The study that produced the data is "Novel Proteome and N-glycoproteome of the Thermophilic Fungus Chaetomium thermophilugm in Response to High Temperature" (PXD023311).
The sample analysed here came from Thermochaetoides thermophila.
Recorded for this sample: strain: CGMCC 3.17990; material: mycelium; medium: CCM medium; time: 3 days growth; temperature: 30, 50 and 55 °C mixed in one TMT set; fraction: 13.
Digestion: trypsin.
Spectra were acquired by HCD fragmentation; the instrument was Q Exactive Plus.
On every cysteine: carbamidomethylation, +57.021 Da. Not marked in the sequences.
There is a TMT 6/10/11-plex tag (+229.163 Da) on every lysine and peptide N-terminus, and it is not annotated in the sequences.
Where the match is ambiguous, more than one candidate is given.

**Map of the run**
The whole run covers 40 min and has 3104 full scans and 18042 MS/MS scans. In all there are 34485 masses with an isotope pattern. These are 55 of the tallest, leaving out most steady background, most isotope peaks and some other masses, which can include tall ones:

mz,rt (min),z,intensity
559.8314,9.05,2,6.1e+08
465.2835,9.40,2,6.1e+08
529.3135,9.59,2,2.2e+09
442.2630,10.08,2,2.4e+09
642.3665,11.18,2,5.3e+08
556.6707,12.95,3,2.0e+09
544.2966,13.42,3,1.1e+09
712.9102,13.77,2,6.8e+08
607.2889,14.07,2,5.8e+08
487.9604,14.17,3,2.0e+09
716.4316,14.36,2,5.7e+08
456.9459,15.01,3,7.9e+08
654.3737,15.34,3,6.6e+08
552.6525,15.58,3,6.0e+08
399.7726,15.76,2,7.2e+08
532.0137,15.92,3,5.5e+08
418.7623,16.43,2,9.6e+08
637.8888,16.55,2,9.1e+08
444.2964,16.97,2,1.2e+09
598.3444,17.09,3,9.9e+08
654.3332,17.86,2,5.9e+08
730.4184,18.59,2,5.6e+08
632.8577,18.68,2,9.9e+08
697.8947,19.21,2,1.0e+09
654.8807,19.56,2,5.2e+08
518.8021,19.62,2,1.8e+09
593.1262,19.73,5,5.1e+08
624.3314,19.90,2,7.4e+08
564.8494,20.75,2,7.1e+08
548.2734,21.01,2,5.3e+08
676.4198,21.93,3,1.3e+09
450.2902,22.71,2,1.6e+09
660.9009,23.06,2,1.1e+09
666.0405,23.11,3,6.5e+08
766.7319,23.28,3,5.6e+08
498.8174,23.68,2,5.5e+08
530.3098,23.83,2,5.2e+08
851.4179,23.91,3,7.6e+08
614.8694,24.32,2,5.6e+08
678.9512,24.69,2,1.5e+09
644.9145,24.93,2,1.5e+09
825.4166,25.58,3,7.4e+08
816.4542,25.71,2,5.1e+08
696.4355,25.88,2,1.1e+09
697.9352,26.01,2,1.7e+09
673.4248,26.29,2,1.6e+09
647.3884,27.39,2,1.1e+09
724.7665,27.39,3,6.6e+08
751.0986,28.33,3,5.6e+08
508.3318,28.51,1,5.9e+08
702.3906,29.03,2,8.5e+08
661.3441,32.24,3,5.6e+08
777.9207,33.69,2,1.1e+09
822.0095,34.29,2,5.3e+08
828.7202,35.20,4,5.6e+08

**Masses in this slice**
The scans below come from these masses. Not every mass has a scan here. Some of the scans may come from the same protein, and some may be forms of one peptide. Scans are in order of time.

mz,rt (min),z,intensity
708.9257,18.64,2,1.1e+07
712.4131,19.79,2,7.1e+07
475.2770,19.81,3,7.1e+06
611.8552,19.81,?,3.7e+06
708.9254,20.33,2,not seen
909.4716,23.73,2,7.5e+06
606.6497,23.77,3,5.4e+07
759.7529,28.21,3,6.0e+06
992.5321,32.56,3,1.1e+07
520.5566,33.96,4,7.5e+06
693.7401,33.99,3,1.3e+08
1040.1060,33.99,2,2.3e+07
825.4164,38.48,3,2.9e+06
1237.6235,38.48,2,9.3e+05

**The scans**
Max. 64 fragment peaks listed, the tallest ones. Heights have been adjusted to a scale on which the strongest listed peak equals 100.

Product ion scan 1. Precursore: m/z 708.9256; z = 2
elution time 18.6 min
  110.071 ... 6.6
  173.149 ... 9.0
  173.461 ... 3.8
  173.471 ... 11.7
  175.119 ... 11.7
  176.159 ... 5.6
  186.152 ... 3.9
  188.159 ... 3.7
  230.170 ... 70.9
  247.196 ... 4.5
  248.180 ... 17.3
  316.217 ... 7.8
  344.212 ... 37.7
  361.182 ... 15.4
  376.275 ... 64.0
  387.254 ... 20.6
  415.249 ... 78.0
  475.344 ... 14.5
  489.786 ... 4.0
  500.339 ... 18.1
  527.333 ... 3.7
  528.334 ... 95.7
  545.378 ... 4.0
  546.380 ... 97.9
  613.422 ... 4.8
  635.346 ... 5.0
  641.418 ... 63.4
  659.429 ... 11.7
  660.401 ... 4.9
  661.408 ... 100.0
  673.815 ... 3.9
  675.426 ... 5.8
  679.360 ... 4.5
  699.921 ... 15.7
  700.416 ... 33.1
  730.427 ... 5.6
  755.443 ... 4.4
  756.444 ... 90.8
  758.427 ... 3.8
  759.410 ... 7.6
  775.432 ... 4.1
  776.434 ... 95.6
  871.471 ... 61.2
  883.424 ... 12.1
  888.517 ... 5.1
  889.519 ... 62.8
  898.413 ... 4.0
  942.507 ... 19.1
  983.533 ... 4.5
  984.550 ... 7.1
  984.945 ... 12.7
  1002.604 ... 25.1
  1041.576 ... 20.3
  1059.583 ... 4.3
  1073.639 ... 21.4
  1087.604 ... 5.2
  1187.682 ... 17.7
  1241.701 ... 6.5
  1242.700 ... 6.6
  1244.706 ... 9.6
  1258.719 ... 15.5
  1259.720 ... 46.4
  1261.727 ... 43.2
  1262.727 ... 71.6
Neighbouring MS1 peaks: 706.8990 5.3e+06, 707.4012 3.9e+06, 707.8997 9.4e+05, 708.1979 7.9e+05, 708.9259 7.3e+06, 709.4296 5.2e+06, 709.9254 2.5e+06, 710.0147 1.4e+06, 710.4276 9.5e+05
Candidate: NAILN(+0.98)DAVK
Confidence in the match: 0.99
Matched peaks:
intact tag 230.170
a1 316.217
b1 344.212
y1 376.275
a2 387.254
b2 415.249
y2 475.344
a3 500.339
b3 528.334
y3 546.380
a4 613.422
b4 641.418
y4 661.408
p-H2O²⁺ 699.921
p-NH3²⁺ 700.416
b5 756.444
y5-H2O 758.427
y5-NH3 759.410
y5 776.434
b6 871.471
y6 889.519
b7 942.507
y7 1002.604
b8 1041.576
y8 1073.639

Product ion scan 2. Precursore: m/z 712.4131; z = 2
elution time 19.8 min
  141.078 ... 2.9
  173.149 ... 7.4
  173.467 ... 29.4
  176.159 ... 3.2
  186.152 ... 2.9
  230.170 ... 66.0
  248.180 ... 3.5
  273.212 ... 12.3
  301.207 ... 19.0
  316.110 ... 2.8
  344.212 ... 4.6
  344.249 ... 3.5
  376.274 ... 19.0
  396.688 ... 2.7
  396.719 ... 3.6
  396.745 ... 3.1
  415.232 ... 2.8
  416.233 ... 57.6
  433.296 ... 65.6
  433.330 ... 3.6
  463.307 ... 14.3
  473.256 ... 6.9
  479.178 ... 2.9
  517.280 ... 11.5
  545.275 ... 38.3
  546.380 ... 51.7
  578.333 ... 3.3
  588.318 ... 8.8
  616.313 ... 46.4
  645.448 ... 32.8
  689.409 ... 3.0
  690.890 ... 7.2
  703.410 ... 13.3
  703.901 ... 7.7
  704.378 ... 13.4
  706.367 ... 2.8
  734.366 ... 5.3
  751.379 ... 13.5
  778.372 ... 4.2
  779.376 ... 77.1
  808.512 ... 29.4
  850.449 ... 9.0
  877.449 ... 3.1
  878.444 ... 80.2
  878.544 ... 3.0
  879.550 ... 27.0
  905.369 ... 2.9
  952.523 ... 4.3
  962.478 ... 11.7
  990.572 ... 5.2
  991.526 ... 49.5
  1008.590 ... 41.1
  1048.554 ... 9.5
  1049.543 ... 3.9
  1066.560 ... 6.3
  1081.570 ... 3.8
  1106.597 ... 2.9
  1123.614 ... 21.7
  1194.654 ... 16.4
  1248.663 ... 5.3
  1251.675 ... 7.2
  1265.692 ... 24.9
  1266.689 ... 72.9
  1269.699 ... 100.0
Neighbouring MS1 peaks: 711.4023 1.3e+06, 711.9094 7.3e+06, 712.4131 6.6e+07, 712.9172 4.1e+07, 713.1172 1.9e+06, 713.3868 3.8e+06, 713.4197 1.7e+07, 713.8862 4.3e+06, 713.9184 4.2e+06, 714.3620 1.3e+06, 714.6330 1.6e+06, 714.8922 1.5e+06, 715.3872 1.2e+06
Candidate: ADEAYVIGK
Confidence in the match: 0.99
Matched peaks:
intact tag 230.170
a1 273.212
b1 301.207
int DEA 316.110
y1 376.274
b2 416.233
y2 433.296
int DEAY 479.178
a3 517.280
b3 545.275
y3 546.380
a4 588.318
b4 616.313
y4 645.448
p-H2O²⁺ 703.410
p-NH3²⁺ 703.901
a5 751.379
b5 779.376
y5 808.512
a6 850.449
b6 878.444
y6 879.550
y7-H2O 990.572
b7 991.526
y7 1008.590
b8 1048.554
y8-NH3 1106.597
y8 1123.614
Probable co-eluting peptide: NEFNLDSK [z=2] - y2 463.307, b2 473.256, y3 578.333, b4 734.366, y6 952.523, b6 962.478, y7 1081.570

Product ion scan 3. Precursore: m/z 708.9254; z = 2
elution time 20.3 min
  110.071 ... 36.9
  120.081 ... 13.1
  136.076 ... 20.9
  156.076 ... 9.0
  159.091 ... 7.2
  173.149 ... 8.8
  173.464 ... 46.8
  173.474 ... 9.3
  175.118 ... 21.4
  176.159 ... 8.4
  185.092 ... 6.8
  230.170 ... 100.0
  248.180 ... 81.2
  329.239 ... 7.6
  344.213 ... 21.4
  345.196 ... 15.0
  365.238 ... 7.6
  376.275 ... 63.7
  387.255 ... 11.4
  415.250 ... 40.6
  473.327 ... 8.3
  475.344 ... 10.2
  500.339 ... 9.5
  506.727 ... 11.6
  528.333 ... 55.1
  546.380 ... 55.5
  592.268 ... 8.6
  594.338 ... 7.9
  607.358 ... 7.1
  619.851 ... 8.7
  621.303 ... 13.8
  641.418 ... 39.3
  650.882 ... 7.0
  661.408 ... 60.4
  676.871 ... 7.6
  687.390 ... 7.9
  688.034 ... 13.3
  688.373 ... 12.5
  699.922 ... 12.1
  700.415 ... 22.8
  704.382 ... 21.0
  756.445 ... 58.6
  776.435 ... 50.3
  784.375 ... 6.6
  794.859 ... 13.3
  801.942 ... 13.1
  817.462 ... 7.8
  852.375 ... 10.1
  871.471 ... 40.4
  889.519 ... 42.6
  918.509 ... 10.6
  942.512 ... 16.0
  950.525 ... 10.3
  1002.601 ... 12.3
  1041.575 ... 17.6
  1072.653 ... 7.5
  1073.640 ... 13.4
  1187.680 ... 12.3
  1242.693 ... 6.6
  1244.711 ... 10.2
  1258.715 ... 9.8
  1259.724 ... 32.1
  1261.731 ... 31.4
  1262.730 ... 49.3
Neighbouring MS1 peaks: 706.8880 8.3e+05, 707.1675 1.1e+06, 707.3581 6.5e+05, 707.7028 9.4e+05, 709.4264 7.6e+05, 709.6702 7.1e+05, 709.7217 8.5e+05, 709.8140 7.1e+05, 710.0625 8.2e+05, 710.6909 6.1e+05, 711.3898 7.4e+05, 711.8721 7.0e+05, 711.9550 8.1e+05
The same precursor as scan 1, but 2 min later. The peaks in common include scan 1's y1, y2, y3, y4, y5, y6, y7 and y8.
Candidate: NAILN(+0.98)DAVK
Confidence in the match: 0.99
Matched peaks:
intact tag 230.170
b1 344.213
y1 376.275
a2 387.255
b2 415.250
y2 475.344
a3 500.339
b3 528.333
y3 546.380
b4 641.418
y4 661.408
p-H2O²⁺ 699.922
p-NH3²⁺ 700.415
b5 756.445
y5 776.435
b6 871.471
y6 889.519
b7 942.512
y7 1002.601
b8 1041.575
y8 1073.640

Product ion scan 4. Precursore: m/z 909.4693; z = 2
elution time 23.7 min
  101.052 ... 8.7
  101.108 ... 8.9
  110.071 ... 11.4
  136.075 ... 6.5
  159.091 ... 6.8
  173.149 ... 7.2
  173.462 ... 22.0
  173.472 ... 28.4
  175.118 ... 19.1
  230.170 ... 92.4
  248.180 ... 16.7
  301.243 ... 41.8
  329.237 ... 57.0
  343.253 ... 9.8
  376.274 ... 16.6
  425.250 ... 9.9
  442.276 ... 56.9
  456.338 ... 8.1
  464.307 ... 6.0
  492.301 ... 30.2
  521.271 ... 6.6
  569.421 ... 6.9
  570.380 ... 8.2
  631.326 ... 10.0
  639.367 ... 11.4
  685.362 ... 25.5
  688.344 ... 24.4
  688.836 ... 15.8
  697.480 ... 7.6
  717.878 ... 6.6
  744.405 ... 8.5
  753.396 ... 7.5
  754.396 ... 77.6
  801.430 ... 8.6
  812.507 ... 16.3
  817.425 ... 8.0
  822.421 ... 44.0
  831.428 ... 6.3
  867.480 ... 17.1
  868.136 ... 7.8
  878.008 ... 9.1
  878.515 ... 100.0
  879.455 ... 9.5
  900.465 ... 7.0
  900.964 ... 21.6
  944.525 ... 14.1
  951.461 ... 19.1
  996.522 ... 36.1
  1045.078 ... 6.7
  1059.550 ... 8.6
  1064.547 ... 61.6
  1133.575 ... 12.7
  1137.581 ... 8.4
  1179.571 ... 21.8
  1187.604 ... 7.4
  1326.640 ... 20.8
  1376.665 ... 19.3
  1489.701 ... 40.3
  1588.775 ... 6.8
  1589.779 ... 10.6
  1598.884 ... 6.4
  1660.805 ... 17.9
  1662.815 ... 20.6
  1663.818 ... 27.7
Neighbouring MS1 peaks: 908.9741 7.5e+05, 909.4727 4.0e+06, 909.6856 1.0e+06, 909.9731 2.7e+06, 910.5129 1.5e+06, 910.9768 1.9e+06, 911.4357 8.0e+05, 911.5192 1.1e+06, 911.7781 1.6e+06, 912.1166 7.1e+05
Candidate: VYFDIEHGGEPLGR
Confidence in the match: 0.99
Matched peaks:
immonium H 110.071
immonium Y 136.075
y1 175.118
intact tag 230.170
a1 301.243
b1 329.237
y4-NH3 425.250
y4 442.276
a2 464.307
b2 492.301
b3 639.367
y7 685.362
b10²⁺ 688.836
b4 754.396
y8 822.421
b5 867.480
p-H2O²⁺ 900.465
p-NH3²⁺ 900.964
y9 951.461
b6 996.522
y10 1064.547
b7 1133.575
y11 1179.571
y12 1326.640
b10 1376.665
y13 1489.701

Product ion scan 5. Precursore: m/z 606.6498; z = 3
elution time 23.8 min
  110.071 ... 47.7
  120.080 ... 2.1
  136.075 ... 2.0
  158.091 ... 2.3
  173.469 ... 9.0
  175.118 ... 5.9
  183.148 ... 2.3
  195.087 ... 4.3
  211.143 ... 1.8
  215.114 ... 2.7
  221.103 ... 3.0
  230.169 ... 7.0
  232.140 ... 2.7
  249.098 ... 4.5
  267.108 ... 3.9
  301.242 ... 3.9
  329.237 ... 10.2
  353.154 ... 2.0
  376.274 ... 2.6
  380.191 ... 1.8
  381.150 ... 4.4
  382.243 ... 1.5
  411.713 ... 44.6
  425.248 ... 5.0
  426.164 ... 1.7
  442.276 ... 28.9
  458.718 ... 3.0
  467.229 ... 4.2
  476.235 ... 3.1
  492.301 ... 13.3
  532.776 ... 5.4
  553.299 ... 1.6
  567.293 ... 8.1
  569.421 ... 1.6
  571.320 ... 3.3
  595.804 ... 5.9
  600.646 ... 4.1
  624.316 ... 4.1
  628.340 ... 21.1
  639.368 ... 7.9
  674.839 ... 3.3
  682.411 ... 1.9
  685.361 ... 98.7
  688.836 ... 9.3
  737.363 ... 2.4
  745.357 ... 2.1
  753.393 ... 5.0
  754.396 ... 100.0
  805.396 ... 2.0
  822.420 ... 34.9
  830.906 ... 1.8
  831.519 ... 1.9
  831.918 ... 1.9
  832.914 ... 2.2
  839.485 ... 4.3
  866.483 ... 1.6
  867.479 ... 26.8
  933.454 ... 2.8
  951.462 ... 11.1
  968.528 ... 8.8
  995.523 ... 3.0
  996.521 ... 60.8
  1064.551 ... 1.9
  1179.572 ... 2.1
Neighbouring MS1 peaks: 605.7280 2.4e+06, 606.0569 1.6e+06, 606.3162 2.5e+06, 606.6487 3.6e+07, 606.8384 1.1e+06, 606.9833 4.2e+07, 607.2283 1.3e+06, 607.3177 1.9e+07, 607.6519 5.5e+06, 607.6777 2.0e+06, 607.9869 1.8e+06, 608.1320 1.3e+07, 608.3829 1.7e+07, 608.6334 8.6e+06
The same neutral mass as scan 4, in a different charge state and at about the same time. The peaks in common include scan 4's b10²⁺, y1, y4, y7, y8, y9, y10 and y11.
Candidate: VYFDIEHGGEPLGR
Confidence in the match: 0.99
Matched peaks:
immonium H 110.071
immonium F 120.080
immonium Y 136.075
y1-NH3 158.091
y1 175.118
int PL-CO 183.148
int HG 195.087
int PL 211.143
y2-NH3 215.114
intact tag 230.169
y2 232.140
int EH-H2O 249.098
int EH 267.108
a1 301.242
b1 329.237
int IEH 380.191
int EHGG 381.150
y8²⁺ 411.713
y4-NH3 425.248
int YFD 426.164
y4 442.276
y9-H2O²⁺ 467.229
y9²⁺ 476.235
b2 492.301
y10²⁺ 532.776
b7²⁺ 567.293
y5 571.320
b8²⁺ 595.804
p-H2O³⁺ 600.646
b9²⁺ 624.316
y6 628.340
b3 639.368
y7 685.361
b10²⁺ 688.836
b11²⁺ 737.363
y13²⁺ 745.357
b4 754.396
y8-NH3 805.396
y8 822.420
a5 839.485
b5 867.479
y9-H2O 933.454
y9 951.462
a6 968.528
b6 996.521
y10 1064.551
y11 1179.572

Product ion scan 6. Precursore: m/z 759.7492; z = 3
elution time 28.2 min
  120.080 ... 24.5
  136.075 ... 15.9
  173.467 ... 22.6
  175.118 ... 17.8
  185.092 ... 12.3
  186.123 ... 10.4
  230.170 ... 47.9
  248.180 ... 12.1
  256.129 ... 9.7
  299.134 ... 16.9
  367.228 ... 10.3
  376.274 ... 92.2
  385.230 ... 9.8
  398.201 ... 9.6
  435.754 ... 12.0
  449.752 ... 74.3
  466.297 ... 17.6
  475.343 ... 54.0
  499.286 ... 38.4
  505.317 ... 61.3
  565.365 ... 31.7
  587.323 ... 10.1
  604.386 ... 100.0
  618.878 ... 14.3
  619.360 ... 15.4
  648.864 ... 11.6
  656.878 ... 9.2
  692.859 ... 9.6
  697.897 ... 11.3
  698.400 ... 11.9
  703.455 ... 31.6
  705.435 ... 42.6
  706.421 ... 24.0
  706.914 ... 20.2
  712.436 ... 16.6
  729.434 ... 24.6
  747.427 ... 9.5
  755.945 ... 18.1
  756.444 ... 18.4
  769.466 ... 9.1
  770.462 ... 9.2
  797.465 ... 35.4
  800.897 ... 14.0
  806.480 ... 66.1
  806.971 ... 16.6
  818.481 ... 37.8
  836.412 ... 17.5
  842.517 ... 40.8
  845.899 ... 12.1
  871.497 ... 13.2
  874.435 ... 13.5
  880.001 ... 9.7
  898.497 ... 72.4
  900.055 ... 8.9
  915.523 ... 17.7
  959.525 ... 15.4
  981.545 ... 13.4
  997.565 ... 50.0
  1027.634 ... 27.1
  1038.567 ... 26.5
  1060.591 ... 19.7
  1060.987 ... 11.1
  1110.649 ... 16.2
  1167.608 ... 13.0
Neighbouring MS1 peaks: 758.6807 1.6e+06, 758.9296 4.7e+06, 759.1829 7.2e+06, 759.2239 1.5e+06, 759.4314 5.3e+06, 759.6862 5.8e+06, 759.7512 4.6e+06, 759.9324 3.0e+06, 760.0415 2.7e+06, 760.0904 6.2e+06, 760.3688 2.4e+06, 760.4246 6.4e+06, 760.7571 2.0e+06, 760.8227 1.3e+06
Candidate: HVVFGEVLEGYDVVEK
Confidence in the match: 0.90
Matched peaks:
immonium F 120.080
immonium Y 136.075
intact tag 230.170
b1 367.228
y1 376.274
b5²⁺ 385.230
b6²⁺ 449.752
b2 466.297
b7²⁺ 499.286
y2 505.317
b3 565.365
y3 604.386
b10²⁺ 648.864
y4 703.455
b4 712.436
y5 818.481
b6 898.497
y6 981.545
b7 997.565
y7 1038.567
b8 1110.649
y8 1167.608

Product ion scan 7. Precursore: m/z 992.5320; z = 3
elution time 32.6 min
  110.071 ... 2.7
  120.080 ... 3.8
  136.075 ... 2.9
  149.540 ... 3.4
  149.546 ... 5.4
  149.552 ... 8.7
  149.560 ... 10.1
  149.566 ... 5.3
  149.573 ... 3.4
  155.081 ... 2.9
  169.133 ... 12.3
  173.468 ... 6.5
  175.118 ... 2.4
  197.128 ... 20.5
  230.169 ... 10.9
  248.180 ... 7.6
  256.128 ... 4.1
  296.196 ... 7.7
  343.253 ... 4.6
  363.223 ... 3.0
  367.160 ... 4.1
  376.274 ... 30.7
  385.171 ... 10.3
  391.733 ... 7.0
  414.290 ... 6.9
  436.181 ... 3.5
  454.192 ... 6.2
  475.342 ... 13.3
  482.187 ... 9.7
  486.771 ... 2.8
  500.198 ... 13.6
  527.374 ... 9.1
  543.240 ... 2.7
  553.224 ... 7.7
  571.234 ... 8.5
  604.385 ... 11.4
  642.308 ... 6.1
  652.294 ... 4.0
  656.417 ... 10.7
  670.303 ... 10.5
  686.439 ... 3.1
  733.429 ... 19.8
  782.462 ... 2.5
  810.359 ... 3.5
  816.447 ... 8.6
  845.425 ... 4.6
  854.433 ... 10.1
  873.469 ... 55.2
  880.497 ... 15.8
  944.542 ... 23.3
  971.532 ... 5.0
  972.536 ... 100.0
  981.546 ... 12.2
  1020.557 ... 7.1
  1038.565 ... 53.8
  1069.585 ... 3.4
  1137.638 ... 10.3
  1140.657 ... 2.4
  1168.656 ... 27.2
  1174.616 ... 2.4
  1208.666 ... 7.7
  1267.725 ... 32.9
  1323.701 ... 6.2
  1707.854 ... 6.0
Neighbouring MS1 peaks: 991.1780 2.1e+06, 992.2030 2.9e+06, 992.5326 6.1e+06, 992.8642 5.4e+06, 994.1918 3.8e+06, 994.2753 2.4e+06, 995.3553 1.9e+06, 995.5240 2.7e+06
Candidate: LAIECGVPVVPGTEDAVGTFEEVK as its M+1 isotope
Confidence in the match: 0.99
Matched peaks:
immonium F 120.080
int PG 155.081
int VP-CO 169.133
int VP 197.128
intact tag 230.169
int PGT 256.128
int VPV 296.196
b1 343.253
y1 376.274
int PGTE 385.171
b2 414.290
y2 475.342
int PGTED 500.198
b3 527.374
int PGTEDA 571.234
y3 604.385
b4 656.417
y4 733.429
b5 816.447
y14-H2O²⁺ 845.425
y14²⁺ 854.433
b6 873.469
y5 880.497
a7 944.542
b7 972.536
y6 981.546
y7-H2O 1020.557
y7 1038.565
b8 1069.585
y8 1137.638
a9 1140.657
b9 1168.656
y9 1208.666
b10 1267.725
y10 1323.701
y14 1707.854

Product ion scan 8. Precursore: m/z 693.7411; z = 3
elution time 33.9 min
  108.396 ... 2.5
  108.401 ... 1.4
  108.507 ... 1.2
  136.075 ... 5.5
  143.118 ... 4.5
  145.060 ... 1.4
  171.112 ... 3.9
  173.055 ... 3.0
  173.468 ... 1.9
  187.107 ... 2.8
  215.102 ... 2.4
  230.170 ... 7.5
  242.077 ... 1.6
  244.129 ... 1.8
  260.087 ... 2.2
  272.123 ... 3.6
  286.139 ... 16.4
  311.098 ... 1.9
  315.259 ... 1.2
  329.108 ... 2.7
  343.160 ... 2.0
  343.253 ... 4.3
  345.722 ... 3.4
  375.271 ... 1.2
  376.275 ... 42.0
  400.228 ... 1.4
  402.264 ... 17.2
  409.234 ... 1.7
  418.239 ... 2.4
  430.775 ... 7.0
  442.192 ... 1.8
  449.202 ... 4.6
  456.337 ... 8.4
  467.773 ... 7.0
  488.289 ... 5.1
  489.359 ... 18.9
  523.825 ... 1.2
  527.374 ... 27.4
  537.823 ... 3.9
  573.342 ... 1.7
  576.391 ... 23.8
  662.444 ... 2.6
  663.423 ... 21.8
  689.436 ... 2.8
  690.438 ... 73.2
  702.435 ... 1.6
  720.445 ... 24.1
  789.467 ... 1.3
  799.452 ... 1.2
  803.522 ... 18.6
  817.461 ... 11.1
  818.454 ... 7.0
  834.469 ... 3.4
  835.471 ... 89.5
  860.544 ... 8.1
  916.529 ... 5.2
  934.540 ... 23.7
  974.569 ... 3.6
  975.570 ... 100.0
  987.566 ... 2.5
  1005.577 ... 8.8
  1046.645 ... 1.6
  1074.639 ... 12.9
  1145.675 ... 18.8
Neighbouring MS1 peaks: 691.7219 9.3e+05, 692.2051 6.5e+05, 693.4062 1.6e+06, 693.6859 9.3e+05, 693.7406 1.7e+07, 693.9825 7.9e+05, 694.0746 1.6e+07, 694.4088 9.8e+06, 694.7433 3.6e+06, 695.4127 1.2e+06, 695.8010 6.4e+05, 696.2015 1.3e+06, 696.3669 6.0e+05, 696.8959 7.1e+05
Candidate: LLAYLGDVAVN(+0.98)GSSIK
Confidence in the match: 0.99
Matched peaks:
immonium Y 136.075
int LG-CO 143.118
int GS 145.060
int LG 171.112
int GD 173.055
int DV-CO 187.107
int DV 215.102
intact tag 230.170
int N(+0.98)GS-H2O 242.077
int N(+0.98)GS 260.087
int GDV 272.123
int LGD 286.139
a1 315.259
int GDVA 343.160
b1 343.253
y1 376.275
y6-H2O²⁺ 409.234
y6²⁺ 418.239
int YLGD 449.202
b2 456.337
y7²⁺ 467.773
y2 489.359
b3 527.374
y3 576.391
a4 662.444
y4 663.423
b4 690.438
y5-H2O 702.435
y5 720.445
b5 803.522
y6-H2O 817.461
y6 835.471
b6 860.544
y7-H2O 916.529
y7 934.540
b7 975.570
y8-H2O 987.566
y8 1005.577
a8 1046.645
b8 1074.639
b9 1145.675

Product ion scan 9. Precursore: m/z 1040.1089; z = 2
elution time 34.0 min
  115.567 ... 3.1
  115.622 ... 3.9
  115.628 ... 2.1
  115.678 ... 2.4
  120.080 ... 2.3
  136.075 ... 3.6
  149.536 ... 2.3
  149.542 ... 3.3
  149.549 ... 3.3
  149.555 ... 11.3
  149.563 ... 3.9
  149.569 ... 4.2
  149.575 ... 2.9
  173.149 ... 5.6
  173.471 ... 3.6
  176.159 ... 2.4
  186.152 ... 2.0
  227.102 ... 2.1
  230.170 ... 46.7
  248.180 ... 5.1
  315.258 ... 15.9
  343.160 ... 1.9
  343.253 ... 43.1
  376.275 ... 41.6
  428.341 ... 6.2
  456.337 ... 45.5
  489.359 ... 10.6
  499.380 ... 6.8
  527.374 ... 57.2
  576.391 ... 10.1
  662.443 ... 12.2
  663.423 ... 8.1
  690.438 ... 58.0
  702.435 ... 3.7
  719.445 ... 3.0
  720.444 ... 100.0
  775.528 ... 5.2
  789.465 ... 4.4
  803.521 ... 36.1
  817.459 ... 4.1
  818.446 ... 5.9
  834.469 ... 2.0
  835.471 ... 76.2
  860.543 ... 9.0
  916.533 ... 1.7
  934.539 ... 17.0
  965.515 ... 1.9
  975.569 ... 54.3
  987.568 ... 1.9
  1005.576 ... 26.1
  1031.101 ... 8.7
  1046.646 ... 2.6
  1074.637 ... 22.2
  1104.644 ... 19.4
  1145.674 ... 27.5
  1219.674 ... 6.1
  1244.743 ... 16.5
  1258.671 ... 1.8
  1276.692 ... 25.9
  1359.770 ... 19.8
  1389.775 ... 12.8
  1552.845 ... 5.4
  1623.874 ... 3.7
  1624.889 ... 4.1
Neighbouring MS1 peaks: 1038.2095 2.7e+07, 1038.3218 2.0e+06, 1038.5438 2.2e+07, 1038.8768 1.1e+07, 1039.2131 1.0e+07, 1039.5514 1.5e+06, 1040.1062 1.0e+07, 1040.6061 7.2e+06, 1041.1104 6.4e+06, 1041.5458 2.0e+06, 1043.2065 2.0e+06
Same neutral mass as scan 8, in a different charge state and at about the same time. Shared peaks include scan 8's y1, y2, y3, y4, y5, y6, y7 and y8.
Candidate: LLAYLGDVAVN(+0.98)GSSIK
Confidence in the match: 0.99
Matched peaks:
immonium Y 136.075
intact tag 230.170
a1 315.258
int GDVA 343.160
b1 343.253
y1 376.275
a2 428.341
b2 456.337
y2 489.359
a3 499.380
b3 527.374
y3 576.391
a4 662.443
y4 663.423
b4 690.438
y5-H2O 702.435
y5 720.444
a5 775.528
b5 803.521
y6-H2O 817.459
y6-NH3 818.446
y6 835.471
b6 860.543
y7-H2O 916.533
y7 934.539
b7 975.569
y8-H2O 987.568
y8 1005.576
p-H2O²⁺ 1031.101
a8 1046.646
b8 1074.637
y9 1104.644
b9 1145.674
y10 1219.674
b10 1244.743
y11-H2O 1258.671
y11 1276.692
b11 1359.770
y12 1389.775
y13 1552.845
y14 1623.874
y14 iso1 1624.889

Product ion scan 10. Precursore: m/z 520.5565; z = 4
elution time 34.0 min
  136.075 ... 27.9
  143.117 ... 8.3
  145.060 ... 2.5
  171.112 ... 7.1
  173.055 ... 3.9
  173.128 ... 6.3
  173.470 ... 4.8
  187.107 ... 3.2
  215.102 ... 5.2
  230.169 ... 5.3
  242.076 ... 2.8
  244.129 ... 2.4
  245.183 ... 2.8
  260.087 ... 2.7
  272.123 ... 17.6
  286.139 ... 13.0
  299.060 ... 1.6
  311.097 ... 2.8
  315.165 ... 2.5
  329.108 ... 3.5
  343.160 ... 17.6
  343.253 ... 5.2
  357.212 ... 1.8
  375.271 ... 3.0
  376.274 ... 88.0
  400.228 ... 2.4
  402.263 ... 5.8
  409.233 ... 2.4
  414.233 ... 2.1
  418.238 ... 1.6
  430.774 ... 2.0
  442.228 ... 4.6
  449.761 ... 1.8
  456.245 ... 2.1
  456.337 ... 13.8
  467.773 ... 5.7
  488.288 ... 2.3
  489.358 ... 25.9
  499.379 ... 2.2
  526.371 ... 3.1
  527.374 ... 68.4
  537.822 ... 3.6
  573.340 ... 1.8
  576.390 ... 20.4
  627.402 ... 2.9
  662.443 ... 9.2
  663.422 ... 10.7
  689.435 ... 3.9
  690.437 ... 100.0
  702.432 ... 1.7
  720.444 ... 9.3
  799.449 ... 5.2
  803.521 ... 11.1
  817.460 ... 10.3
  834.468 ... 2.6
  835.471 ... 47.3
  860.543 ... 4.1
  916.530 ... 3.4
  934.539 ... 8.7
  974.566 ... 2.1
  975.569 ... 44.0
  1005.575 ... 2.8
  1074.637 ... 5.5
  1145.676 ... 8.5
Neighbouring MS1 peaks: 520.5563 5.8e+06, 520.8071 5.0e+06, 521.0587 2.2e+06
The same neutral mass as scan 8, at another charge and at about the same time. The peaks in common include scan 8's y3, y4, y5, y6, y6²⁺, y7, y7²⁺ and y8.
Candidate: LLAYLGDVAVN(+0.98)GSSIK
Confidence in the match: 0.99
Matched peaks:
immonium Y 136.075
int LG-CO 143.117
int GS 145.060
int LG 171.112
int GD 173.055
int DV-CO 187.107
int DV 215.102
intact tag 230.169
int N(+0.98)GS-H2O 242.076
y2²⁺ 245.183
int N(+0.98)GS 260.087
int GDV 272.123
int LGD 286.139
int GDVA 343.160
b1 343.253
y1 376.274
y6-H2O²⁺ 409.233
y6²⁺ 418.238
b2 456.337
y7²⁺ 467.773
y2 489.358
a3 499.379
b3 527.374
y3 576.390
a4 662.443
y4 663.422
b4 690.437
y5-H2O 702.432
y5 720.444
b5 803.521
y6-H2O 817.460
y6 835.471
b6 860.543
y7-H2O 916.530
y7 934.539
b7 975.569
y8 1005.575
b8 1074.637
b9 1145.676

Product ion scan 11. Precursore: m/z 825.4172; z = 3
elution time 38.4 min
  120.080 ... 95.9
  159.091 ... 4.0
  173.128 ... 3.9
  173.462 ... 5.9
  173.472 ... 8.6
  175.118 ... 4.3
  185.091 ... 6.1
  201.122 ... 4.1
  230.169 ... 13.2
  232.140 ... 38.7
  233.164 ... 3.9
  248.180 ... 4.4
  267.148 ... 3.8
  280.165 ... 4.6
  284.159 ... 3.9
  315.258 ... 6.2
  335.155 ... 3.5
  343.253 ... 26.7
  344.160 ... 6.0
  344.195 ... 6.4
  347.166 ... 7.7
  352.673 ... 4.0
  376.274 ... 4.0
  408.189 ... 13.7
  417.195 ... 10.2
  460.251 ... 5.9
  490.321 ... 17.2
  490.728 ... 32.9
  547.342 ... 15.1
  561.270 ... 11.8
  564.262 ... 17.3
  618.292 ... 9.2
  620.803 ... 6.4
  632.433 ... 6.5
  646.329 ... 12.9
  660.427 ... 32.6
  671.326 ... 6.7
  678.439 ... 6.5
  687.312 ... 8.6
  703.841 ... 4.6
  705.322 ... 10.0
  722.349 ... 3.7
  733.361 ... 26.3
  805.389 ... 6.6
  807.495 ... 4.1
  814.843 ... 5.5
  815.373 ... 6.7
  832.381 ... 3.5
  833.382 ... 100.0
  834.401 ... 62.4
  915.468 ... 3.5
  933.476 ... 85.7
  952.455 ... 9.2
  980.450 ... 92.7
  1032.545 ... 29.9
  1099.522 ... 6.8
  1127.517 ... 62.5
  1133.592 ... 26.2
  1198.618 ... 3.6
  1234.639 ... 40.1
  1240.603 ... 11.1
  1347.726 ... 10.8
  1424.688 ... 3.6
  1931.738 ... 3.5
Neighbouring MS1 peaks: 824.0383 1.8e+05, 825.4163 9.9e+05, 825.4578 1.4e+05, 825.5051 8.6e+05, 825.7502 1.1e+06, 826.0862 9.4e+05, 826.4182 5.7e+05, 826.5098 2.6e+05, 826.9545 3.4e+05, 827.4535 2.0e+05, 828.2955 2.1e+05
Candidate: DTN(+0.98)GSQFFITTVVTSWLDGR
Confidence in the match: 0.95
Matched peaks:
immonium F 120.080
immonium W 159.091
int TV-CO 173.128
y1 175.118
int TV 201.122
intact tag 230.169
y2 232.140
y3 347.166
y4 460.251
b3 561.270
b4 618.292
y5 646.329
b5-H2O 687.312
b5 705.322
y6 733.361
a6 805.389
b6-H2O 815.373
b6 833.382
y7 834.401
y8-H2O 915.468
y8 933.476
a7 952.455
b7 980.450
y9 1032.545
a8 1099.522
b8 1127.517
y10 1133.592
y11 1234.639
b9 1240.603
y12 1347.726
b11-H2O 1424.688

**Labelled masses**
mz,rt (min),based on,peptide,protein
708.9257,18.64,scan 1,NAILN(+0.98)DAVK,Pyruvate carboxylase (G0SHQ5)
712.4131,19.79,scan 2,ADEAYVIGK,Pyruvate carboxylase (G0SHQ5)
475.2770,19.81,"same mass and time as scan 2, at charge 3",ADEAYVIGK,Pyruvate carboxylase (G0SHQ5)
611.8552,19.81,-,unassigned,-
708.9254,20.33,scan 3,NAILN(+0.98)DAVK,Pyruvate carboxylase (G0SHQ5)
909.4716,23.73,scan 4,VYFDIEHGGEPLGR,Peptidyl-prolyl cis-trans isomerase (G0S7F1)
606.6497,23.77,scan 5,VYFDIEHGGEPLGR,Peptidyl-prolyl cis-trans isomerase (G0S7F1)
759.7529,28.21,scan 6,HVVFGEVLEGYDVVEK,Peptidyl-prolyl cis-trans isomerase (G0S7F1)
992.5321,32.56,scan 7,LAIECGVPVVPGTEDAVGTFEEVK as its M+1 isotope,Pyruvate carboxylase (G0SHQ5)
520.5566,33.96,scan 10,LLAYLGDVAVN(+0.98)GSSIK,Pyruvate carboxylase (G0SHQ5)
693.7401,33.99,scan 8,LLAYLGDVAVN(+0.98)GSSIK,Pyruvate carboxylase (G0SHQ5)
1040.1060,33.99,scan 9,LLAYLGDVAVN(+0.98)GSSIK,Pyruvate carboxylase (G0SHQ5)
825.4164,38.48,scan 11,DTN(+0.98)GSQFFITTVVTSWLDGR,Peptidyl-prolyl cis-trans isomerase (G0S7F1)
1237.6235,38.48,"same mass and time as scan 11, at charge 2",DTN(+0.98)GSQFFITTVVTSWLDGR,Peptidyl-prolyl cis-trans isomerase (G0S7F1)

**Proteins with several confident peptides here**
- Scans 1, 2, 3, 7, 8, 9 and 10: 4 peptides of Pyruvate carboxylase (CTHT_0073000, G0SHQ5, Chaetomium thermophilum). These scans cover residues 81-89, 161-184, 292-300 and 503-518 of its 1192 residues.
- Scans 4, 5, 6 and 11: 3 peptides of Peptidyl-prolyl cis-trans isomerase (CTHT_0027920, G0S7F1, Chaetomium thermophilum). These scans cover residues 37-50 and 137-172 of its 207 residues.